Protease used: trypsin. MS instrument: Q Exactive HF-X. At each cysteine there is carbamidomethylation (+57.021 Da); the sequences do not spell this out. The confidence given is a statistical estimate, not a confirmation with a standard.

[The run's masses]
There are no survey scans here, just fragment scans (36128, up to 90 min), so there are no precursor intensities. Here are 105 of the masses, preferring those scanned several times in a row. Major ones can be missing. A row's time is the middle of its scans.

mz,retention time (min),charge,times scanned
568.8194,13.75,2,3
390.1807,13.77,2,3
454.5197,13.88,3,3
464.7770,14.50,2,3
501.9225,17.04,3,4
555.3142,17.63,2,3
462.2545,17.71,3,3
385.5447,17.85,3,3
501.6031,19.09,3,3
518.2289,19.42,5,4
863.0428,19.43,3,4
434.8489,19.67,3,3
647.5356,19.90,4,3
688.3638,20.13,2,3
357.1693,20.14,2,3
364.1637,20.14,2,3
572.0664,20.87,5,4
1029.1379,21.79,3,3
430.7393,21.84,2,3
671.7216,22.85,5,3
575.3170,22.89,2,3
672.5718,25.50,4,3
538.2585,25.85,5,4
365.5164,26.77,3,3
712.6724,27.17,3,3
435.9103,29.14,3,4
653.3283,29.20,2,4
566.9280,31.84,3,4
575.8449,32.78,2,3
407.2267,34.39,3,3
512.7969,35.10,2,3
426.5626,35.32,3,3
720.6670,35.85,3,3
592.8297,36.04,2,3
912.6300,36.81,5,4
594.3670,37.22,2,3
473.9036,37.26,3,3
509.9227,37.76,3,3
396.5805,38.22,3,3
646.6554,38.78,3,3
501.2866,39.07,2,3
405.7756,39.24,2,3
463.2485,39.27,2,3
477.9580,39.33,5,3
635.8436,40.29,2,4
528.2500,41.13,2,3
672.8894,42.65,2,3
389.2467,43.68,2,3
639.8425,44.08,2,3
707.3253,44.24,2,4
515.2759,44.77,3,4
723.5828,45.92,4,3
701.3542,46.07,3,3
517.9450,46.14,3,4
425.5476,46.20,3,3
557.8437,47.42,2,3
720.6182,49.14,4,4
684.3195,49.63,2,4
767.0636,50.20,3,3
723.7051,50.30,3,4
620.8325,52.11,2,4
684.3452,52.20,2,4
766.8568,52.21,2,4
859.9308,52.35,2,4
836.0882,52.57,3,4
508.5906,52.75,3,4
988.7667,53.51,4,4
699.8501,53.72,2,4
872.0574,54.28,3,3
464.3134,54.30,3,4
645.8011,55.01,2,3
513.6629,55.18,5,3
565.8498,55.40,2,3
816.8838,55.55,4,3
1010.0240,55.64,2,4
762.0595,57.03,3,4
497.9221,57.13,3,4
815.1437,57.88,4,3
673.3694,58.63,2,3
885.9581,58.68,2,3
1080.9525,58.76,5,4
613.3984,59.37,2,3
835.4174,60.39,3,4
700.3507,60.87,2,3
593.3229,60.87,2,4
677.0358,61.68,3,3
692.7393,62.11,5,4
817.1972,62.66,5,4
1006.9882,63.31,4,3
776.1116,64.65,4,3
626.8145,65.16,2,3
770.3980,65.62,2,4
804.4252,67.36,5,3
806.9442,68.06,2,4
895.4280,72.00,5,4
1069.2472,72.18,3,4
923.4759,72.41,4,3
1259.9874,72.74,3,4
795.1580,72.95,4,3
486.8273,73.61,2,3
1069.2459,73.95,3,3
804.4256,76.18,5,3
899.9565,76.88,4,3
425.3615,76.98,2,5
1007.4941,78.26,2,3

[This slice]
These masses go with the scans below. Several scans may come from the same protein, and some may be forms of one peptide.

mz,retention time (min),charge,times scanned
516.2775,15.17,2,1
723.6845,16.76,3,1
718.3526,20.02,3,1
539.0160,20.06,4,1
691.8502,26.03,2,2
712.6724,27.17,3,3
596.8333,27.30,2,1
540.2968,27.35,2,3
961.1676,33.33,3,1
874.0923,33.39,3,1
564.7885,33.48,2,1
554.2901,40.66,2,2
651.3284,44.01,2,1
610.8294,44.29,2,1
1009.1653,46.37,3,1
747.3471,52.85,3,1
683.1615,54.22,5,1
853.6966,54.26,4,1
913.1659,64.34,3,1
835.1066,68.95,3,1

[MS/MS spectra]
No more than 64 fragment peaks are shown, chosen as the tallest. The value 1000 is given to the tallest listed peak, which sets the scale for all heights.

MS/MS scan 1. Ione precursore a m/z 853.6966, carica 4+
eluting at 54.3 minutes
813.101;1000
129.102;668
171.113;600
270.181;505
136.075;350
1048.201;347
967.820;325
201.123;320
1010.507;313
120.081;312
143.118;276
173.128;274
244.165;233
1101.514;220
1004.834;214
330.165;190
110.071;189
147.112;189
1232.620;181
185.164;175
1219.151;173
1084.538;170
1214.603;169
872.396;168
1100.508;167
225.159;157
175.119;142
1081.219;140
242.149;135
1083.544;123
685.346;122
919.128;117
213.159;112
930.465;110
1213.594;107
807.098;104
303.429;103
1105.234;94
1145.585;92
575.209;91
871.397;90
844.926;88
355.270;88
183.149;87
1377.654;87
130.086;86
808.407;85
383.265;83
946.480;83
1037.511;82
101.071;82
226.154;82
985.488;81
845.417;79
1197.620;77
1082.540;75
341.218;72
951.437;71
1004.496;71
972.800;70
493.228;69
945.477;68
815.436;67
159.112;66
Explained peaks: 101.071: Q immonium; 110.071: H immonium; 120.081: F immonium; 143.118: a2+; 171.113: b2+; 175.119: y1+; 185.164: int. VI-CO; 213.159: int. VI; 242.149: int. IQ; 270.181: b3+; 341.218: int. VIQ; 355.270: a4+; 383.265: b4+; 685.346: y12++; 813.101: y21+++; 815.436: y7+; 930.465: y8+; 967.820: y25+++; 1010.507: y26+++; 1048.201: y27+++; 1081.219: y28+++; 1145.585: y10+; 1214.603: y11-H2O+; 1219.151: y21++; 1232.620: y11+
Peptide: VAVIQFSDDPRVEFLLNVHSSKDEVQNAVR
Confidence in the match: 0.90

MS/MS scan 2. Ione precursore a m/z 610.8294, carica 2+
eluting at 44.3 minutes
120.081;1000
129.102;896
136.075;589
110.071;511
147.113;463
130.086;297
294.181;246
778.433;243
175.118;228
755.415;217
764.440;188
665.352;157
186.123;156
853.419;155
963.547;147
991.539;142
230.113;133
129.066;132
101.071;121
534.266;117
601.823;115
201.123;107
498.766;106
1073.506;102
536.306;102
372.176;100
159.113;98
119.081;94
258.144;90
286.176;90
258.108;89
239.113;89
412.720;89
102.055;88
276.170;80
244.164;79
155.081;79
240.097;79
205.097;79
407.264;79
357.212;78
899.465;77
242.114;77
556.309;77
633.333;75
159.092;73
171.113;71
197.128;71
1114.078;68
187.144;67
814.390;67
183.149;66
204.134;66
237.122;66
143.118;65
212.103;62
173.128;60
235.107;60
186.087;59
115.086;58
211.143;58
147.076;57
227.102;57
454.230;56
Explained peaks: 101.071: Q immonium; 102.055: a1+; 120.081: F immonium; 129.102: y1-H2O+; 130.086: y1-NH3+; 147.113: y1+; 230.113: a2+; 240.097: b2-H2O+; 258.108: b2+; 276.170: y2-H2O+; 294.181: y2+; 372.176: int. IEE; 407.264: y3+; 536.306: y4+; 556.309: b5+; 601.823: parent-H2O++; 665.352: y5+; 778.433: y6+; 814.390: b7+; 963.547: y8+
Peptide: (fo)-TQGKIEELFK
Confidence in the match: 0.85

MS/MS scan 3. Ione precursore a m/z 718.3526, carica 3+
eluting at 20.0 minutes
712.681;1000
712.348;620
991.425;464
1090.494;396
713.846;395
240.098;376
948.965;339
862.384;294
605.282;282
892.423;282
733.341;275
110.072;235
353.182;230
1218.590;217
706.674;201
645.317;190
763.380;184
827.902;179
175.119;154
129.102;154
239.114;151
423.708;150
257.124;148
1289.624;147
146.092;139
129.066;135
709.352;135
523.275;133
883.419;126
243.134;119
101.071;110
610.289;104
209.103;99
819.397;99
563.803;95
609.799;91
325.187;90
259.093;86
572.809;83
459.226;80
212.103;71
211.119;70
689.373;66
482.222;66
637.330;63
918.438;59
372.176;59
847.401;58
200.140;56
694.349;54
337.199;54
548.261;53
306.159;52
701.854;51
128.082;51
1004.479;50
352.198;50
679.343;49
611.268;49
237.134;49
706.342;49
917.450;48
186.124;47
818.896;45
Explained peaks: 101.071: a1+; 110.072: H immonium; 175.119: y1+; 200.140: int. AK; 209.103: int. HA; 237.134: int. VH; 239.114: b2-H2O+; 240.098: b2-NH3+; 243.134: int. LE; 257.124: b2+; 259.093: int. EE; 306.159: y2+; 337.199: int. HAK; 352.198: b3-H2O+; 353.182: b3-NH3+; 372.176: int. LEE; 423.708: b7-H2O++; 459.226: b8-H2O++; 482.222: b4-NH3+; 523.275: b9-H2O++; 548.261: y4+; 572.809: b10-H2O++; 605.282: y5+; 609.799: y10++; 610.289: b5-H2O+; 611.268: b5-NH3+; 637.330: b11-H2O++; 645.317: y11++; 701.854: b12-H2O++; 709.352: b6-H2O+; 712.348: parent-H2O+++; 712.681: parent-NH3+++; 713.846: y12++; 733.341: y6+; 763.380: y13++; 818.896: y14-H2O++; 827.902: y14++; 847.401: b7-NH3+; 862.384: y7+; 883.419: y15-H2O++; 892.423: y15++; 917.450: b8-H2O+; 918.438: b8-NH3+; 948.965: y16++; 991.425: y8+; 1004.479: y17-NH3++; 1090.494: y9+; 1218.590: y10+; 1289.624: y11+
Peptide: QQLEEVHAKVEEQGNQMR
Confidence in the match: 0.99

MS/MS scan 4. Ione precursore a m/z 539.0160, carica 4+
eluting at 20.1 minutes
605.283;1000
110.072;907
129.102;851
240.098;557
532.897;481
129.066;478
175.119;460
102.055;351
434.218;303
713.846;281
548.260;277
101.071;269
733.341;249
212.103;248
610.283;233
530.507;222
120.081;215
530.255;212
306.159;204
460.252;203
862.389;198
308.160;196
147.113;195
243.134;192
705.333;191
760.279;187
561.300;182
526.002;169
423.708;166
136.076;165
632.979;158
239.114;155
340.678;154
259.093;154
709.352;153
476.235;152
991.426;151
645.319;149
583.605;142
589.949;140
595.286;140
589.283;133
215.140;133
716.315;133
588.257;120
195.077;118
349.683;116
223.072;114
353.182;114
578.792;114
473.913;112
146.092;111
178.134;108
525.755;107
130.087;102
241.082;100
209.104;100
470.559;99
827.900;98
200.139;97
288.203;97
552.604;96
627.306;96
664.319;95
Same neutral mass as scan 3, in a different charge state and at about the same time. Recurring here: scan 3's y4+, y5+, y6+, y7+, y8+, y11++, y12++ and y14++.
Explained peaks: 101.071: a1+; 102.055: E immonium; 110.072: H immonium; 175.119: y1+; 200.139: int. AK; 209.104: int. HA; 215.140: int. LE-CO; 239.114: b2-H2O+; 240.098: b2-NH3+; 241.082: int. EE-H2O; 243.134: int. LE; 259.093: int. EE; 306.159: y2+; 353.182: b3-NH3+; 423.708: b7-H2O++; 434.218: y3+; 476.235: y12+++; 548.260: y4+; 588.257: y5-NH3+; 595.286: y15+++; 605.283: y5+; 610.283: b5-H2O+; 632.979: y16+++; 645.319: y11++; 705.333: y12-NH3++; 709.352: b6-H2O+; 713.846: y12++; 716.315: y6-NH3+; 733.341: y6+; 827.900: y14++; 862.389: y7+; 991.426: y8+
Peptide: QQLEEVHAKVEEQGNQMR
Confidence in the match: 0.99

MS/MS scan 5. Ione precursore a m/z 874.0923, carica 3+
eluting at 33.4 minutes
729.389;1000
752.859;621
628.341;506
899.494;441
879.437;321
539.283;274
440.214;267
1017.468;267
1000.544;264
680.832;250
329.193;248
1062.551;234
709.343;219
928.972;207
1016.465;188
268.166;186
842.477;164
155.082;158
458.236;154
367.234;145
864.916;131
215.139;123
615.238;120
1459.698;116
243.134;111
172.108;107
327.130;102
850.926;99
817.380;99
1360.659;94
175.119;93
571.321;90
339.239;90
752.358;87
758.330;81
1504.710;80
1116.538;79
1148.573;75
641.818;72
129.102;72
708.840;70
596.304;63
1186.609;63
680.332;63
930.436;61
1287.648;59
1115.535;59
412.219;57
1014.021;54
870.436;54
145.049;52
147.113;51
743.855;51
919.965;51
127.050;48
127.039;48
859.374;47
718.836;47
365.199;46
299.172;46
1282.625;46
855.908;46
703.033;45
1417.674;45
Explained peaks: nothing assigned
Peptide: unknown

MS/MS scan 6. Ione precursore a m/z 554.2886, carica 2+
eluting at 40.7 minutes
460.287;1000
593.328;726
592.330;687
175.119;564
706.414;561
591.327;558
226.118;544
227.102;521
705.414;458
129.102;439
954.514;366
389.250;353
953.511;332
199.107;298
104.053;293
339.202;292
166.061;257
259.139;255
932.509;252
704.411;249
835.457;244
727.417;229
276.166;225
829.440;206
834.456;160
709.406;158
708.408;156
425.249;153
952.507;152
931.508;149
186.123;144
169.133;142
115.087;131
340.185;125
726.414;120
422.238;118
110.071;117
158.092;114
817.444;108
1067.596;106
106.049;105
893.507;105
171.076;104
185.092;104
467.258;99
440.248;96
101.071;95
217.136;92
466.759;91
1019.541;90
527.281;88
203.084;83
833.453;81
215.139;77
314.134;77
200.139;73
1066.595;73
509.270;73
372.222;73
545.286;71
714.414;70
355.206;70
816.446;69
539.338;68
Explained peaks: 110.071: H immonium; 158.092: y1-NH3+; 166.061: b1+; 175.119: y1+; 545.286: parent-H2O++; 714.414: y6+; 829.440: y7+
Peptide: (fo)-HIDELSLPR
Confidence in the match: 0.30

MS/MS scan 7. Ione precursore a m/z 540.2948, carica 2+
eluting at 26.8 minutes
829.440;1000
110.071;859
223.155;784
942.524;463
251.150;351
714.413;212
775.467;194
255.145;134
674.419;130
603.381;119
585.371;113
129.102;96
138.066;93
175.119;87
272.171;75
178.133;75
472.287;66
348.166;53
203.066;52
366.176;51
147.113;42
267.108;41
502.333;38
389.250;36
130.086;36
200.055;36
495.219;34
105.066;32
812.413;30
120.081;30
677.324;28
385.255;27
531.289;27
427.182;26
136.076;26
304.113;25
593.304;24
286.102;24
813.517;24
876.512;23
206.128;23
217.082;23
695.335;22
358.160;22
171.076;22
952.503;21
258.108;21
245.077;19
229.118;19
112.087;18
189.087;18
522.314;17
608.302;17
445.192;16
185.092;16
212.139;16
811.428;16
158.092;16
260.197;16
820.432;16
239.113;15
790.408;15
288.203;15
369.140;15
Explained peaks: 110.071: H immonium; 112.087: R-NH3 immonium; 158.092: y1-NH3+; 175.119: y1+; 217.082: int. DE-CO; 223.155: a2+; 229.118: int. ID; 245.077: int. DE; 251.150: b2+; 255.145: y2-NH3+; 272.171: y2+; 358.160: int. IDE; 366.176: b3+; 385.255: y3+; 445.192: int. DELS; 472.287: y4+; 495.219: b4+; 531.289: parent-H2O++; 585.371: y5+; 608.302: b5+; 677.324: b6-H2O+; 695.335: b6+; 714.413: y6+; 790.408: b7-H2O+; 811.428: y7-H2O+; 812.413: y7-NH3+; 829.440: y7+; 942.524: y8+
Peptide: HIDELSLPR
Confidence in the match: 0.99

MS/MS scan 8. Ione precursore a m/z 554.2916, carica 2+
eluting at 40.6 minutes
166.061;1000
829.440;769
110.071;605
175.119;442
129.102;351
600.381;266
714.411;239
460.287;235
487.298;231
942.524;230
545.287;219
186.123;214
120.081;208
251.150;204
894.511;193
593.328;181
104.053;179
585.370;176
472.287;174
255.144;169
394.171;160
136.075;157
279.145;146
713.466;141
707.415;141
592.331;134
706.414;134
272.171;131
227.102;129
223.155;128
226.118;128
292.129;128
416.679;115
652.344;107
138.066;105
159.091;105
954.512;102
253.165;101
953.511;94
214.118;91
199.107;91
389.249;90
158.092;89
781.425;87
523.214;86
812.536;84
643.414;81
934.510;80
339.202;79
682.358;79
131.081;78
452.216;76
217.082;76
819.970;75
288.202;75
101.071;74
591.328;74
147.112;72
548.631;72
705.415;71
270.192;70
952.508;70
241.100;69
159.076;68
Against scan 7, this peptide measures about 27.99 Da heavier. Recurring here: that scan's y1+, y2+, y4+, y5+, y6+, y7+ and y8+. Shifted by that mass: scan 7's b2+ to 279.145, b3+ to 394.171, b4+ to 523.214.
Explained peaks: 110.071: H immonium; 138.066: a1+; 158.092: y1-NH3+; 166.061: b1+; 175.119: y1+; 251.150: a2+; 255.144: y2-NH3+; 272.171: y2+; 279.145: b2+; 394.171: b3+; 472.287: y4+; 523.214: b4+; 545.287: parent-H2O++; 585.370: y5+; 714.411: y6+; 829.440: y7+; 942.524: y8+
Peptide: (fo)-HIDELSLPR
Confidence in the match: 0.90

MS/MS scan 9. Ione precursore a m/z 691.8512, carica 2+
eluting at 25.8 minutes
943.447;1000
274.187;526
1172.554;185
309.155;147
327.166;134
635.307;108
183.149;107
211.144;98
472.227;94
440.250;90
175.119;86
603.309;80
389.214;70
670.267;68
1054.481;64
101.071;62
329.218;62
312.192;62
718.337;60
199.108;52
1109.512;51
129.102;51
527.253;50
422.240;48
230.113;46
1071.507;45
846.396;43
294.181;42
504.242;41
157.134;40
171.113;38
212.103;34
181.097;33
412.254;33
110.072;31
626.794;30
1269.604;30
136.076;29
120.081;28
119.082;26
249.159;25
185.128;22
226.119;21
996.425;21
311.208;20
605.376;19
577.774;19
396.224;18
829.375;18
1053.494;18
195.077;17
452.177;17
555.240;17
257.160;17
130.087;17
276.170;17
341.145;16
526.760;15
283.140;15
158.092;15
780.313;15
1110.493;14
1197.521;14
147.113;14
Explained peaks: 101.071: Q immonium; 158.092: y1-NH3+; 171.113: int. PT-CO; 175.119: y1+; 181.097: int. PT-H2O; 183.149: a2+; 199.108: int. PT; 211.144: b2+; 212.103: int. TQ-H2O; 226.119: int. QP; 230.113: int. TQ; 257.160: y2-NH3+; 274.187: y2+; 294.181: b3-H2O+; 309.155: int. PTQ-H2O; 312.192: b3+; 327.166: int. PTQ; 341.145: int. PQD; 389.214: y3+; 412.254: a4+; 422.240: b4-H2O+; 440.250: b4+; 472.227: y8++; 504.242: y4+; 527.253: y9-H2O++; 555.240: int. PQDVD; 577.774: y10-H2O++; 603.309: y5+; 626.794: y11-NH3++; 635.307: y11++; 670.267: int. PQDVDD; 718.337: y6+; 829.375: y7-NH3+; 846.396: y7+; 943.447: y8+; 1053.494: y9-H2O+; 1054.481: y9-NH3+; 1071.507: y9+; 1109.512: b10+; 1172.554: y10+; 1269.604: y11+
Peptide: LPTQPQDVDDVR
Confidence in the match: 0.99

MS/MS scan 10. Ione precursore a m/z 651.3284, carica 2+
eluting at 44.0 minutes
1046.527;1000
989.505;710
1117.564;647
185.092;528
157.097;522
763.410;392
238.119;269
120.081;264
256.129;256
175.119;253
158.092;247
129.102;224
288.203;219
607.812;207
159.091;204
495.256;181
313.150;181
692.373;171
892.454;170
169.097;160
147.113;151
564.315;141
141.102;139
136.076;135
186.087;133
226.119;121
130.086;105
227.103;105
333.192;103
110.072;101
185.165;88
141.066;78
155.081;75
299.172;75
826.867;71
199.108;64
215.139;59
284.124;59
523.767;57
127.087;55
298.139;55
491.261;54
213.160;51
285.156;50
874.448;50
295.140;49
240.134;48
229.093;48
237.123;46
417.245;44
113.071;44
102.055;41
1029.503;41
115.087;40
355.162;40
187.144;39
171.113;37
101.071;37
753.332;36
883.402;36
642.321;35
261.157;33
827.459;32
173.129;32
Explained peaks: 101.071: Q immonium; 102.055: E immonium; 120.081: F immonium; 127.087: int. GP-CO; 141.102: int. PA-CO; 155.081: int. GP; 157.097: a2+; 158.092: y1-NH3+; 169.097: int. PA; 175.119: y1+; 185.092: b2+; 199.108: int. PE-CO; 226.119: int. PAG; 227.103: int. PE; 238.119: b3-H2O+; 256.129: b3+; 284.124: int. GPE; 285.156: a4+; 288.203: y2+; 295.140: b4-H2O+; 298.139: int. PEA; 313.150: b4+; 355.162: int. AGPE; 417.245: y3+; 495.256: y8++; 523.767: y9++; 564.315: y4+; 607.812: y11++; 642.321: parent-H2O++; 692.373: y5+; 763.410: y6+; 874.448: y7-H2O+; 892.454: y7+; 989.505: y8+; 1029.503: y9-NH3+; 1046.527: y9+; 1117.564: y10+
Peptide: SPAGPEAQFELR
Confidence in the match: 0.99

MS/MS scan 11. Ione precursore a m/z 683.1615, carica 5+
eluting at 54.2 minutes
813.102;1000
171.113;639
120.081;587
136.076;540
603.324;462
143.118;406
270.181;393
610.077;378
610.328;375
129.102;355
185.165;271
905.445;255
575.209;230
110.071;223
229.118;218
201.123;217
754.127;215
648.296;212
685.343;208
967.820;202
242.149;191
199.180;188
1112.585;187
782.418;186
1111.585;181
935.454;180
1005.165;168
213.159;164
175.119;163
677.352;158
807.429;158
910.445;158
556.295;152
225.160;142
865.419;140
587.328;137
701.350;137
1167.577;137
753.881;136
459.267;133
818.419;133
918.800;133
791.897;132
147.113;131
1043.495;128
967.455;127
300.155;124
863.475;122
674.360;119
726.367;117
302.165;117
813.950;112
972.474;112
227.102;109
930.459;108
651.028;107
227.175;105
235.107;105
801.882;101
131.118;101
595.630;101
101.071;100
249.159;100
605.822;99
The same neutral mass as scan 1, at another charge and at about the same time. The peaks in common include scan 1's b2+, b3+, y1+, y8+, y12++, y21+++ and y25+++.
Explained peaks: 101.071: Q immonium; 110.071: H immonium; 120.081: F immonium; 143.118: a2+; 171.113: b2+; 175.119: y1+; 270.181: b3+; 459.267: y4+; 587.328: y5+; 685.343: y12++; 726.367: y13-NH3++; 791.897: y14++; 813.102: y21+++; 918.800: y24+++; 930.459: y8+; 967.820: y25+++
Peptide: VAVIQFSDDPRVEFLLNVHSSKDEVQNAVR
Confidence in the match: 0.90

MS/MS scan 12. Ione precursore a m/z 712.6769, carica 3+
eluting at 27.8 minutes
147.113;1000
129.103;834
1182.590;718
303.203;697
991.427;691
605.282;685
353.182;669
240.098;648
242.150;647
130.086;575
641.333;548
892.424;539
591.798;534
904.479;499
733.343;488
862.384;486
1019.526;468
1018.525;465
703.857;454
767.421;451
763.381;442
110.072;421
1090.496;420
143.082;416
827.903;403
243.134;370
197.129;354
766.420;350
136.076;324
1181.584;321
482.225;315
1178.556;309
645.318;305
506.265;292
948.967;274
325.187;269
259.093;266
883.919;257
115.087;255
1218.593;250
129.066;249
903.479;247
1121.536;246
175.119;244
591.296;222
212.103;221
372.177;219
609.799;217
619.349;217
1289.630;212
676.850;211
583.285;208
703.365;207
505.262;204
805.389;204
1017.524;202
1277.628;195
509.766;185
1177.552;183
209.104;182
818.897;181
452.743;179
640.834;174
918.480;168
Relative to scan 4, this peptide measures about 17.03 Da lighter. Shared peaks include scan 4's y1+, y5+, y6+, y7+, y8+, y11++ and y14++.
Explained peaks: 110.072: H immonium; 175.119: y1+; 212.103: a2+; 240.098: b2+; 325.187: a3+; 353.182: b3+; 372.177: int. LEE; 482.225: b4+; 605.282: y5+; 609.799: y10++; 645.318: y11++; 733.343: y6+; 763.381: y13++; 818.897: y14-H2O++; 827.903: y14++; 862.384: y7+; 883.919: y15-NH3++; 892.424: y15++; 948.967: y16++; 991.427: y8+; 1090.496: y9+; 1218.593: y10+; 1289.630: y11+
Peptide: (pyro)-QQLEEVHAKVEEQGNQMR
Confidence in the match: 0.99

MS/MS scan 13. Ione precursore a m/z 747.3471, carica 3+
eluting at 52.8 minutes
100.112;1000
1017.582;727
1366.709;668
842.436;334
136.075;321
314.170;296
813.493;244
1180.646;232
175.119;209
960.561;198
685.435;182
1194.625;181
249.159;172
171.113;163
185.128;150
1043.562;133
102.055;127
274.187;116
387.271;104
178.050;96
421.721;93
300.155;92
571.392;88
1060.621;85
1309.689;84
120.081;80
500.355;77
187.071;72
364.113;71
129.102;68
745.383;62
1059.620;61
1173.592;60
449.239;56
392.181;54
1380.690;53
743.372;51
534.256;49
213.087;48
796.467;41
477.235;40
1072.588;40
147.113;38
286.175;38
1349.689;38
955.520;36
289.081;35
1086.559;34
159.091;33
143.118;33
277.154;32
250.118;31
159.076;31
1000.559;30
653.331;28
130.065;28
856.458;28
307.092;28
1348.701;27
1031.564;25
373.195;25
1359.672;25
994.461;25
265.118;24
Explained peaks: 102.055: E immonium; 136.075: Y immonium; 159.091: W immonium; 175.119: y1+; 249.159: a2+; 277.154: b2+; 373.195: y6++; 392.181: b3+; 421.721: y7++; 745.383: y6+; 842.436: y7+; 955.520: y8+; 1086.559: y9+; 1173.592: y10+; 1359.672: y11+
Peptide: YLDMTEQWSMLPPETKDR
Confidence in the match: 0.99

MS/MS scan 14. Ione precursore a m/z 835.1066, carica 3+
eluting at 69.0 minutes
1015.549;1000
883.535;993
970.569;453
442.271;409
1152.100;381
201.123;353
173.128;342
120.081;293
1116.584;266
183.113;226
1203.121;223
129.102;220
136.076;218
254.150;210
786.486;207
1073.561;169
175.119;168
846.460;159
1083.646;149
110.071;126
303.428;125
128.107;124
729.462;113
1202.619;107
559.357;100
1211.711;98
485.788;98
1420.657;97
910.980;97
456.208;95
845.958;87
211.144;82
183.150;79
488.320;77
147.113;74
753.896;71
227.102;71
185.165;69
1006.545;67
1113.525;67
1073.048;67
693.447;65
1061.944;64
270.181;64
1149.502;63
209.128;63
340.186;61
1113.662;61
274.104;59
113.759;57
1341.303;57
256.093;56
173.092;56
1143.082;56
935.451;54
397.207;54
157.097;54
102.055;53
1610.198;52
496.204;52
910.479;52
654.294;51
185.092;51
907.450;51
Explained peaks: 102.055: E immonium; 157.097: int. SP-CO; 173.092: int. TA; 173.128: a2+; 175.119: y1+; 183.113: b2-H2O+; 183.150: int. PL-CO; 185.092: int. SP; 201.123: b2+; 211.144: int. PL; 254.150: b3-H2O+; 256.093: int. ASD-H2O; 274.104: int. ASD; 340.186: int. PLE; 442.271: y9++; 456.208: b5-H2O+; 485.788: y10++; 488.320: y4+; 559.357: y5+; 729.462: y7+; 753.896: y16++; 786.486: y8+; 845.958: y18++; 846.460: y18++ M+1; 883.535: y9+; 910.479: y19++; 910.980: y19++ M+1; 970.569: y10+; 1006.545: y21-H2O++; 1015.549: y21++; 1083.646: y11+; 1116.584: y23++; 1143.082: y24-H2O++; 1152.100: y24++; 1202.619: y25++; 1203.121: y25++ M+1; 1211.711: y13+; 1420.657: b15+
Peptide: VTASDPLEALGSEGALSPGGLASLLR and a sodium ion in place of a proton (+21.982 Da), position not fixed by the fragments
Confidence in the match: 0.90

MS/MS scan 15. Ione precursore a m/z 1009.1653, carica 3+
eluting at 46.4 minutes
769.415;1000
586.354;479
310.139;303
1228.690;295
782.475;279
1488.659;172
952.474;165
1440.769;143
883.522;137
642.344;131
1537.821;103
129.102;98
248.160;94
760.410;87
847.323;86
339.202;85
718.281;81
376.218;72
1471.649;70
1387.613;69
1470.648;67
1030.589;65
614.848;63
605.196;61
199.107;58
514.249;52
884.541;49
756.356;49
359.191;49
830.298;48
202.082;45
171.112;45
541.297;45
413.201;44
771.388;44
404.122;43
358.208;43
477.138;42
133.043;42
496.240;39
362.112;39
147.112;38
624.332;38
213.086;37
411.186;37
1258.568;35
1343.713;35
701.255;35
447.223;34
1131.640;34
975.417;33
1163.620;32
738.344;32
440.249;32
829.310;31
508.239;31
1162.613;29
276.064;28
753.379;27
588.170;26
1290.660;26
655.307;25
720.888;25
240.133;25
Explained peaks: 129.102: y1-H2O+; 133.043: C(cam) immonium; 147.112: y1+; 171.112: int. TP-CO; 199.107: int. TP; 202.082: b2+; 213.086: int. PD; 248.160: y2+; 276.064: int. CD; 310.139: int. PPD; 339.202: int. PIQ; 358.208: y3-H2O+; 359.191: y3-NH3+; 362.112: b3+; 376.218: y3+; 404.122: int. CDQ; 411.186: int. TPPD; 413.201: int. PSVE; 440.249: int. PIQT; 447.223: int. PTFT; 477.138: b4+; 508.239: int. PPDPT; 514.249: int. PSVET; 586.354: y5+; 588.170: b5-NH3+; 605.196: b5+; 614.848: y11++; 655.307: int. PPDPTF; 701.255: b6-NH3+; 718.281: b6+; 720.888: y13++; 760.410: y14-H2O++; 769.415: y14++; 782.475: y7+; 829.310: b7-H2O+; 830.298: b7-NH3+; 847.323: b7+; 883.522: y8+; 975.417: b8+; 1030.589: y9+; 1131.640: y10+; 1228.690: y11+; 1258.568: b11+; 1343.713: y12+; 1387.613: b12+; 1440.769: y13+; 1470.648: b13-H2O+; 1471.649: b13-H2O+ M+1; 1488.659: b13+; 1537.821: y14+
Peptide: SNCDQLEKPSVETPPDPTFTPVPIQTK
Confidence in the match: 0.99

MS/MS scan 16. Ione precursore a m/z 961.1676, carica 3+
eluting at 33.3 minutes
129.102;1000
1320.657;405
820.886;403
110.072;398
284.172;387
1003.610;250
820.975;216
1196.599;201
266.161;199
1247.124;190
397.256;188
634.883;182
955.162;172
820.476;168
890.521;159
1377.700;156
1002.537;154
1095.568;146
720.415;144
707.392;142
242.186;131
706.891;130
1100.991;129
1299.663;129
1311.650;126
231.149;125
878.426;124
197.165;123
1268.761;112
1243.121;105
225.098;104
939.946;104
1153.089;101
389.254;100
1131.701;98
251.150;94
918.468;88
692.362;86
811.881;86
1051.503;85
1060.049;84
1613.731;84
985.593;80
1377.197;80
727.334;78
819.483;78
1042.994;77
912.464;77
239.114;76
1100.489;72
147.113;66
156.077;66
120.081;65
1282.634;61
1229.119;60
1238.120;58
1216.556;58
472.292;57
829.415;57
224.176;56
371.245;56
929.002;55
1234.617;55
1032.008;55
Explained peaks: 110.072: H immonium; 120.081: F immonium; 129.102: y1-H2O+; 147.113: y1+; 224.176: b2-H2O+; 225.098: int. SH; 242.186: b2+; 251.150: int. IH; 266.161: y2-H2O+; 284.172: y2+; 371.245: b3-H2O+; 389.254: b3+; 397.256: y3+; 472.292: b4-H2O+; 634.883: y11++; 692.362: b6+; 720.415: y6+; 819.483: y7+; 878.426: b8+; 890.521: y8+; 918.468: y25+++; 929.002: y17++; 939.946: b17++; 955.162: parent-H2O+++; 985.593: y9-H2O+; 1002.537: y18++; 1003.610: y9+; 1032.008: b19++; 1060.049: y19++; 1095.568: y20++; 1131.701: y10+; 1153.089: y21++; 1196.599: y22++; 1234.617: b23-NH3++; 1238.120: y23-H2O++; 1243.121: b23++; 1247.124: y23++; 1268.761: y11+; 1282.634: b12+; 1299.663: b24++; 1311.650: y24-H2O++; 1320.657: y24++; 1377.197: y25++; 1377.700: y25++ M+1; 1613.731: b15+
Peptide: KIFTSDADFSGITDDHKLAVSHVIHK
Confidence in the match: 0.99

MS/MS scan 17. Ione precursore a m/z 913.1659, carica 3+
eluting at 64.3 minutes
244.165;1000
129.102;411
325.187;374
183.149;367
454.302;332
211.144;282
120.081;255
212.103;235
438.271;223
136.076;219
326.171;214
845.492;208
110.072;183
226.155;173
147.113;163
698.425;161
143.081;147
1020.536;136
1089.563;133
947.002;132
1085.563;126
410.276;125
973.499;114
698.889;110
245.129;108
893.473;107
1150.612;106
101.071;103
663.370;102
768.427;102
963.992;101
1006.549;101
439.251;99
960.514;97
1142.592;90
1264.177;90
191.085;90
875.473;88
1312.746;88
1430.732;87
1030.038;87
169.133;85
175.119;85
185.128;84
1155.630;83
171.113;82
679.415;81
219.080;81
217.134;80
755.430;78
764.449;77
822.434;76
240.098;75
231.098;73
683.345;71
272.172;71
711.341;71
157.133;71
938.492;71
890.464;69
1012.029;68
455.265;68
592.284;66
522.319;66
Explained peaks: 101.071: Q immonium; 110.072: H immonium; 120.081: F immonium; 129.102: y1-H2O+; 147.113: y1+; 183.149: a2+; 211.144: b2+; 212.103: int. PN; 217.134: int. FP-CO; 226.155: y2-H2O+; 244.165: y2+; 245.129: int. FP; 325.187: b3+; 410.276: a4+; 438.271: b4+; 454.302: y4+; 455.265: int. PFPL; 679.415: b6+; 698.425: y6+; 768.427: b13++; 845.492: y7+; 875.473: y22+++; 938.492: b16-NH3++; 947.002: b16++; 960.514: y8+; 973.499: y16++; 1012.029: b17-NH3++; 1020.536: b17++; 1030.038: y17++; 1085.563: y18-NH3++; 1089.563: y9+; 1142.592: b19++; 1150.612: y19++; 1264.177: y21++; 1430.732: y12+
Peptide: LPNLLQLHLQHNNLEDFPFPLPK
Confidence in the match: 0.99

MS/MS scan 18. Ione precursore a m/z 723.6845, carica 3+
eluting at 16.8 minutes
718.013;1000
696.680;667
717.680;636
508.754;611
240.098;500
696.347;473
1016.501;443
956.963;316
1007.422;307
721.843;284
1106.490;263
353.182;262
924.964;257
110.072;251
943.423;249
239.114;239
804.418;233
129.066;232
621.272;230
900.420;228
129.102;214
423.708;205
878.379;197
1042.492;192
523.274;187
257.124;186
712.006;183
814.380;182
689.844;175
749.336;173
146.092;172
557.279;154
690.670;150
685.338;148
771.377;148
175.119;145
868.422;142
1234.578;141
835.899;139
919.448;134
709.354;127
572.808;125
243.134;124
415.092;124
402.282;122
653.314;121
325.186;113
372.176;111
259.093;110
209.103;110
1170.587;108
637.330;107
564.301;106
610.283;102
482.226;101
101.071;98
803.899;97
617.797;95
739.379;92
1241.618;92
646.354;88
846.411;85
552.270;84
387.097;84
Compared with scan 3, the neutral mass is about 16.00 Da heavier. Recurring here: scan 3's b2+ and y1+. Shifted by that mass: that scan's y5+ to 621.272, y6+ to 749.336, y7+ to 878.379, y8+ to 1007.422, y9+ to 1106.490.
Explained peaks: 101.071: a1+; 110.072: H immonium; 175.119: y1+; 209.103: int. HA; 239.114: b2-H2O+; 240.098: b2-NH3+; 243.134: int. LE; 257.124: b2+; 259.093: int. EE; 353.182: b3-NH3+; 372.176: int. LEE; 423.708: b7-H2O++; 482.226: b4-NH3+; 523.274: b9-H2O++; 557.279: y5-CH4SO+; 572.808: b10-H2O++; 610.283: b5-H2O+; 617.797: y10++; 621.272: y5+; 637.330: b11-H2O++; 653.314: y11++; 685.338: y6-CH4SO+; 689.844: y12-CH4SO++; 709.354: b6-H2O+; 717.680: parent-H2O+++; 718.013: parent-NH3+++; 721.843: y12++; 739.379: y13-CH4SO++; 749.336: y6+; 771.377: y13++; 803.899: y14-CH4SO++; 814.380: y7-CH4SO+; 835.899: y14++; 846.411: b7-H2O+; 868.422: y15-CH4SO++; 878.379: y7+; 900.420: y15++; 924.964: y16-CH4SO++; 943.423: y8-CH4SO+; 956.963: y16++; 1007.422: y8+; 1042.492: y9-CH4SO+; 1106.490: y9+; 1170.587: y10-CH4SO+; 1234.578: y10+; 1241.618: y11-CH4SO+
Peptide: QQLEEVHAKVEEQGNQM(ox)R
Confidence in the match: 0.99

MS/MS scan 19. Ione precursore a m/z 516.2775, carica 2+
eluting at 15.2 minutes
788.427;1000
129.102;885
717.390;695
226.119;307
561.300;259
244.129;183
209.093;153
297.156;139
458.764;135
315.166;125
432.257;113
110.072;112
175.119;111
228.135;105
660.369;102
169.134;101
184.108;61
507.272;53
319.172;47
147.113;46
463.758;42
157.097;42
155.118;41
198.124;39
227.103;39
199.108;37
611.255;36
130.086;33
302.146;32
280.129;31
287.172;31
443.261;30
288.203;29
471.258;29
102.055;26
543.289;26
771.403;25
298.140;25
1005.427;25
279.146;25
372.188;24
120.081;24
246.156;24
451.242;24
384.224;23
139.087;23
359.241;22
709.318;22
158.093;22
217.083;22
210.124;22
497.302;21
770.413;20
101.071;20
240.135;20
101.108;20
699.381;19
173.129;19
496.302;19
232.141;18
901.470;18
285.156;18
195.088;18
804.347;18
Explained peaks: 101.108: K immonium; 102.055: E immonium; 129.102: int. GV-CO; 157.097: int. GV; 158.093: y1-NH3+; 175.119: y1+; 226.119: b2-H2O+; 227.103: b2-NH3+; 228.135: int. AGV; 232.141: y2+; 244.129: b2+; 287.172: a3+; 297.156: b3-H2O+; 298.140: b3-NH3+; 302.146: y3-NH3+; 315.166: b3+; 319.172: y3+; 372.188: b4+; 432.257: y4+; 443.261: a5+; 458.764: y9++; 471.258: b5+; 507.272: parent-H2O++; 543.289: y5-H2O+; 561.300: y5+; 660.369: y6+; 699.381: y7-H2O+; 717.390: y7+; 770.413: y8-H2O+; 771.403: y8-NH3+; 788.427: y8+
Peptide: DKAGVELSGR
Confidence in the match: 0.99

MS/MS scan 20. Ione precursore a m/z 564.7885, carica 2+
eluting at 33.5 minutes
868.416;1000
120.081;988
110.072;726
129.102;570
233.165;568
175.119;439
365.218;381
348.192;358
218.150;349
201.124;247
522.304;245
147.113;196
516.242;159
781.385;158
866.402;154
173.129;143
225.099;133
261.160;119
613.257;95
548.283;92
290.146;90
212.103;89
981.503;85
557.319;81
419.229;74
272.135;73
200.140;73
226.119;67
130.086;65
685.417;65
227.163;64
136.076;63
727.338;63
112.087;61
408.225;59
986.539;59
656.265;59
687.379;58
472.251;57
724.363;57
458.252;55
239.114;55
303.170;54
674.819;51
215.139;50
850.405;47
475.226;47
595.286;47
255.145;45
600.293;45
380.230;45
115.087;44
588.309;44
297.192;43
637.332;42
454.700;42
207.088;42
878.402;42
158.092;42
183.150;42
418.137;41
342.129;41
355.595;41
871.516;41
Explained peaks: 112.087: R-NH3 immonium; 120.081: F immonium; 136.076: Y immonium; 158.092: y1-NH3+; 173.129: int. LS-CO; 175.119: y1+; 201.124: int. LS; 233.165: a2+; 261.160: b2+; 348.192: b3+; 522.304: y4+; 637.332: y5+; 724.363: y6+; 781.385: y7+; 850.405: y8-H2O+; 868.416: y8+; 981.503: y9+
Peptide: FLSGSDYAIR
Confidence in the match: 0.99

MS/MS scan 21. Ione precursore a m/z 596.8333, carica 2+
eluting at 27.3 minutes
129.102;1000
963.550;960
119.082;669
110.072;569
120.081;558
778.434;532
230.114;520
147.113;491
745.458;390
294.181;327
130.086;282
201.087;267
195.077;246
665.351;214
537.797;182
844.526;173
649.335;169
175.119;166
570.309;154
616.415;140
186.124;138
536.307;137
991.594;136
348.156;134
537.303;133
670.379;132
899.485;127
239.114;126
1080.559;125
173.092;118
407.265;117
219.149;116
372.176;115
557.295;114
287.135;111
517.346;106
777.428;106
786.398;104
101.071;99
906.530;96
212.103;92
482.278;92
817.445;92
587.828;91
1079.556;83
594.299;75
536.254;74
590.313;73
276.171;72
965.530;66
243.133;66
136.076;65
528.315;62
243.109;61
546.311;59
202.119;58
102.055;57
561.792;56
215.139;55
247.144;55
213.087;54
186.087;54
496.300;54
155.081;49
Relative to scan 2, this peptide measures about 27.99 Da lighter. The peaks in common include that scan's y1+, y2+, y3+, y4+, y5+, y6+ and y8+. Shifted by that mass: scan 2's b2+ to 230.114, b5+ to 528.315, b7+ to 786.398.
Explained peaks: 101.071: Q immonium; 102.055: E immonium; 120.081: F immonium; 129.102: y1-H2O+; 130.086: y1-NH3+; 147.113: y1+; 186.087: int. QG; 186.124: int. GK; 202.119: a2+; 212.103: b2-H2O+; 213.087: b2-NH3+; 215.139: int. IE-CO; 230.114: b2+; 243.133: int. IE; 276.171: y2-H2O+; 287.135: b3+; 294.181: y2+; 372.176: int. IEE; 407.265: y3+; 482.278: y8++; 528.315: b5+; 536.307: y4+; 537.303: y9-H2O++; 537.797: y9-NH3++; 546.311: y9++; 587.828: parent-H2O++; 665.351: y5+; 778.434: y6+; 786.398: b7+; 899.485: b8+; 906.530: y7+; 963.550: y8+
Peptide: TQGKIEELFK
Confidence in the match: 0.99

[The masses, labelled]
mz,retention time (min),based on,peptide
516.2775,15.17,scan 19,DKAGVELSGR
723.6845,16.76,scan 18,QQLEEVHAKVEEQGNQM(ox)R
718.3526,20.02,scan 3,QQLEEVHAKVEEQGNQMR
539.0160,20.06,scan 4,QQLEEVHAKVEEQGNQMR
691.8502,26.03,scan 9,LPTQPQDVDDVR
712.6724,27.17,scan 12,(pyro)-QQLEEVHAKVEEQGNQMR
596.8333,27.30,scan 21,TQGKIEELFK
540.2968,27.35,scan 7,HIDELSLPR
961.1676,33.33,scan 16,KIFTSDADFSGITDDHKLAVSHVIHK
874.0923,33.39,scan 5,unknown
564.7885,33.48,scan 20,FLSGSDYAIR
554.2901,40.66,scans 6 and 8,(fo)-HIDELSLPR
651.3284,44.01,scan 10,SPAGPEAQFELR
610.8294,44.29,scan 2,(fo)-TQGKIEELFK
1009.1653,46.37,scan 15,SNCDQLEKPSVETPPDPTFTPVPIQTK
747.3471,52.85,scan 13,YLDMTEQWSMLPPETKDR
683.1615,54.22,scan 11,VAVIQFSDDPRVEFLLNVHSSKDEVQNAVR
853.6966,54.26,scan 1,VAVIQFSDDPRVEFLLNVHSSKDEVQNAVR
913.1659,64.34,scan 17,LPNLLQLHLQHNNLEDFPFPLPK
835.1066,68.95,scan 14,VTASDPLEALGSEGALSPGGLASLLR with a sodium ion in place of a proton (+21.982 Da) (unlocalised)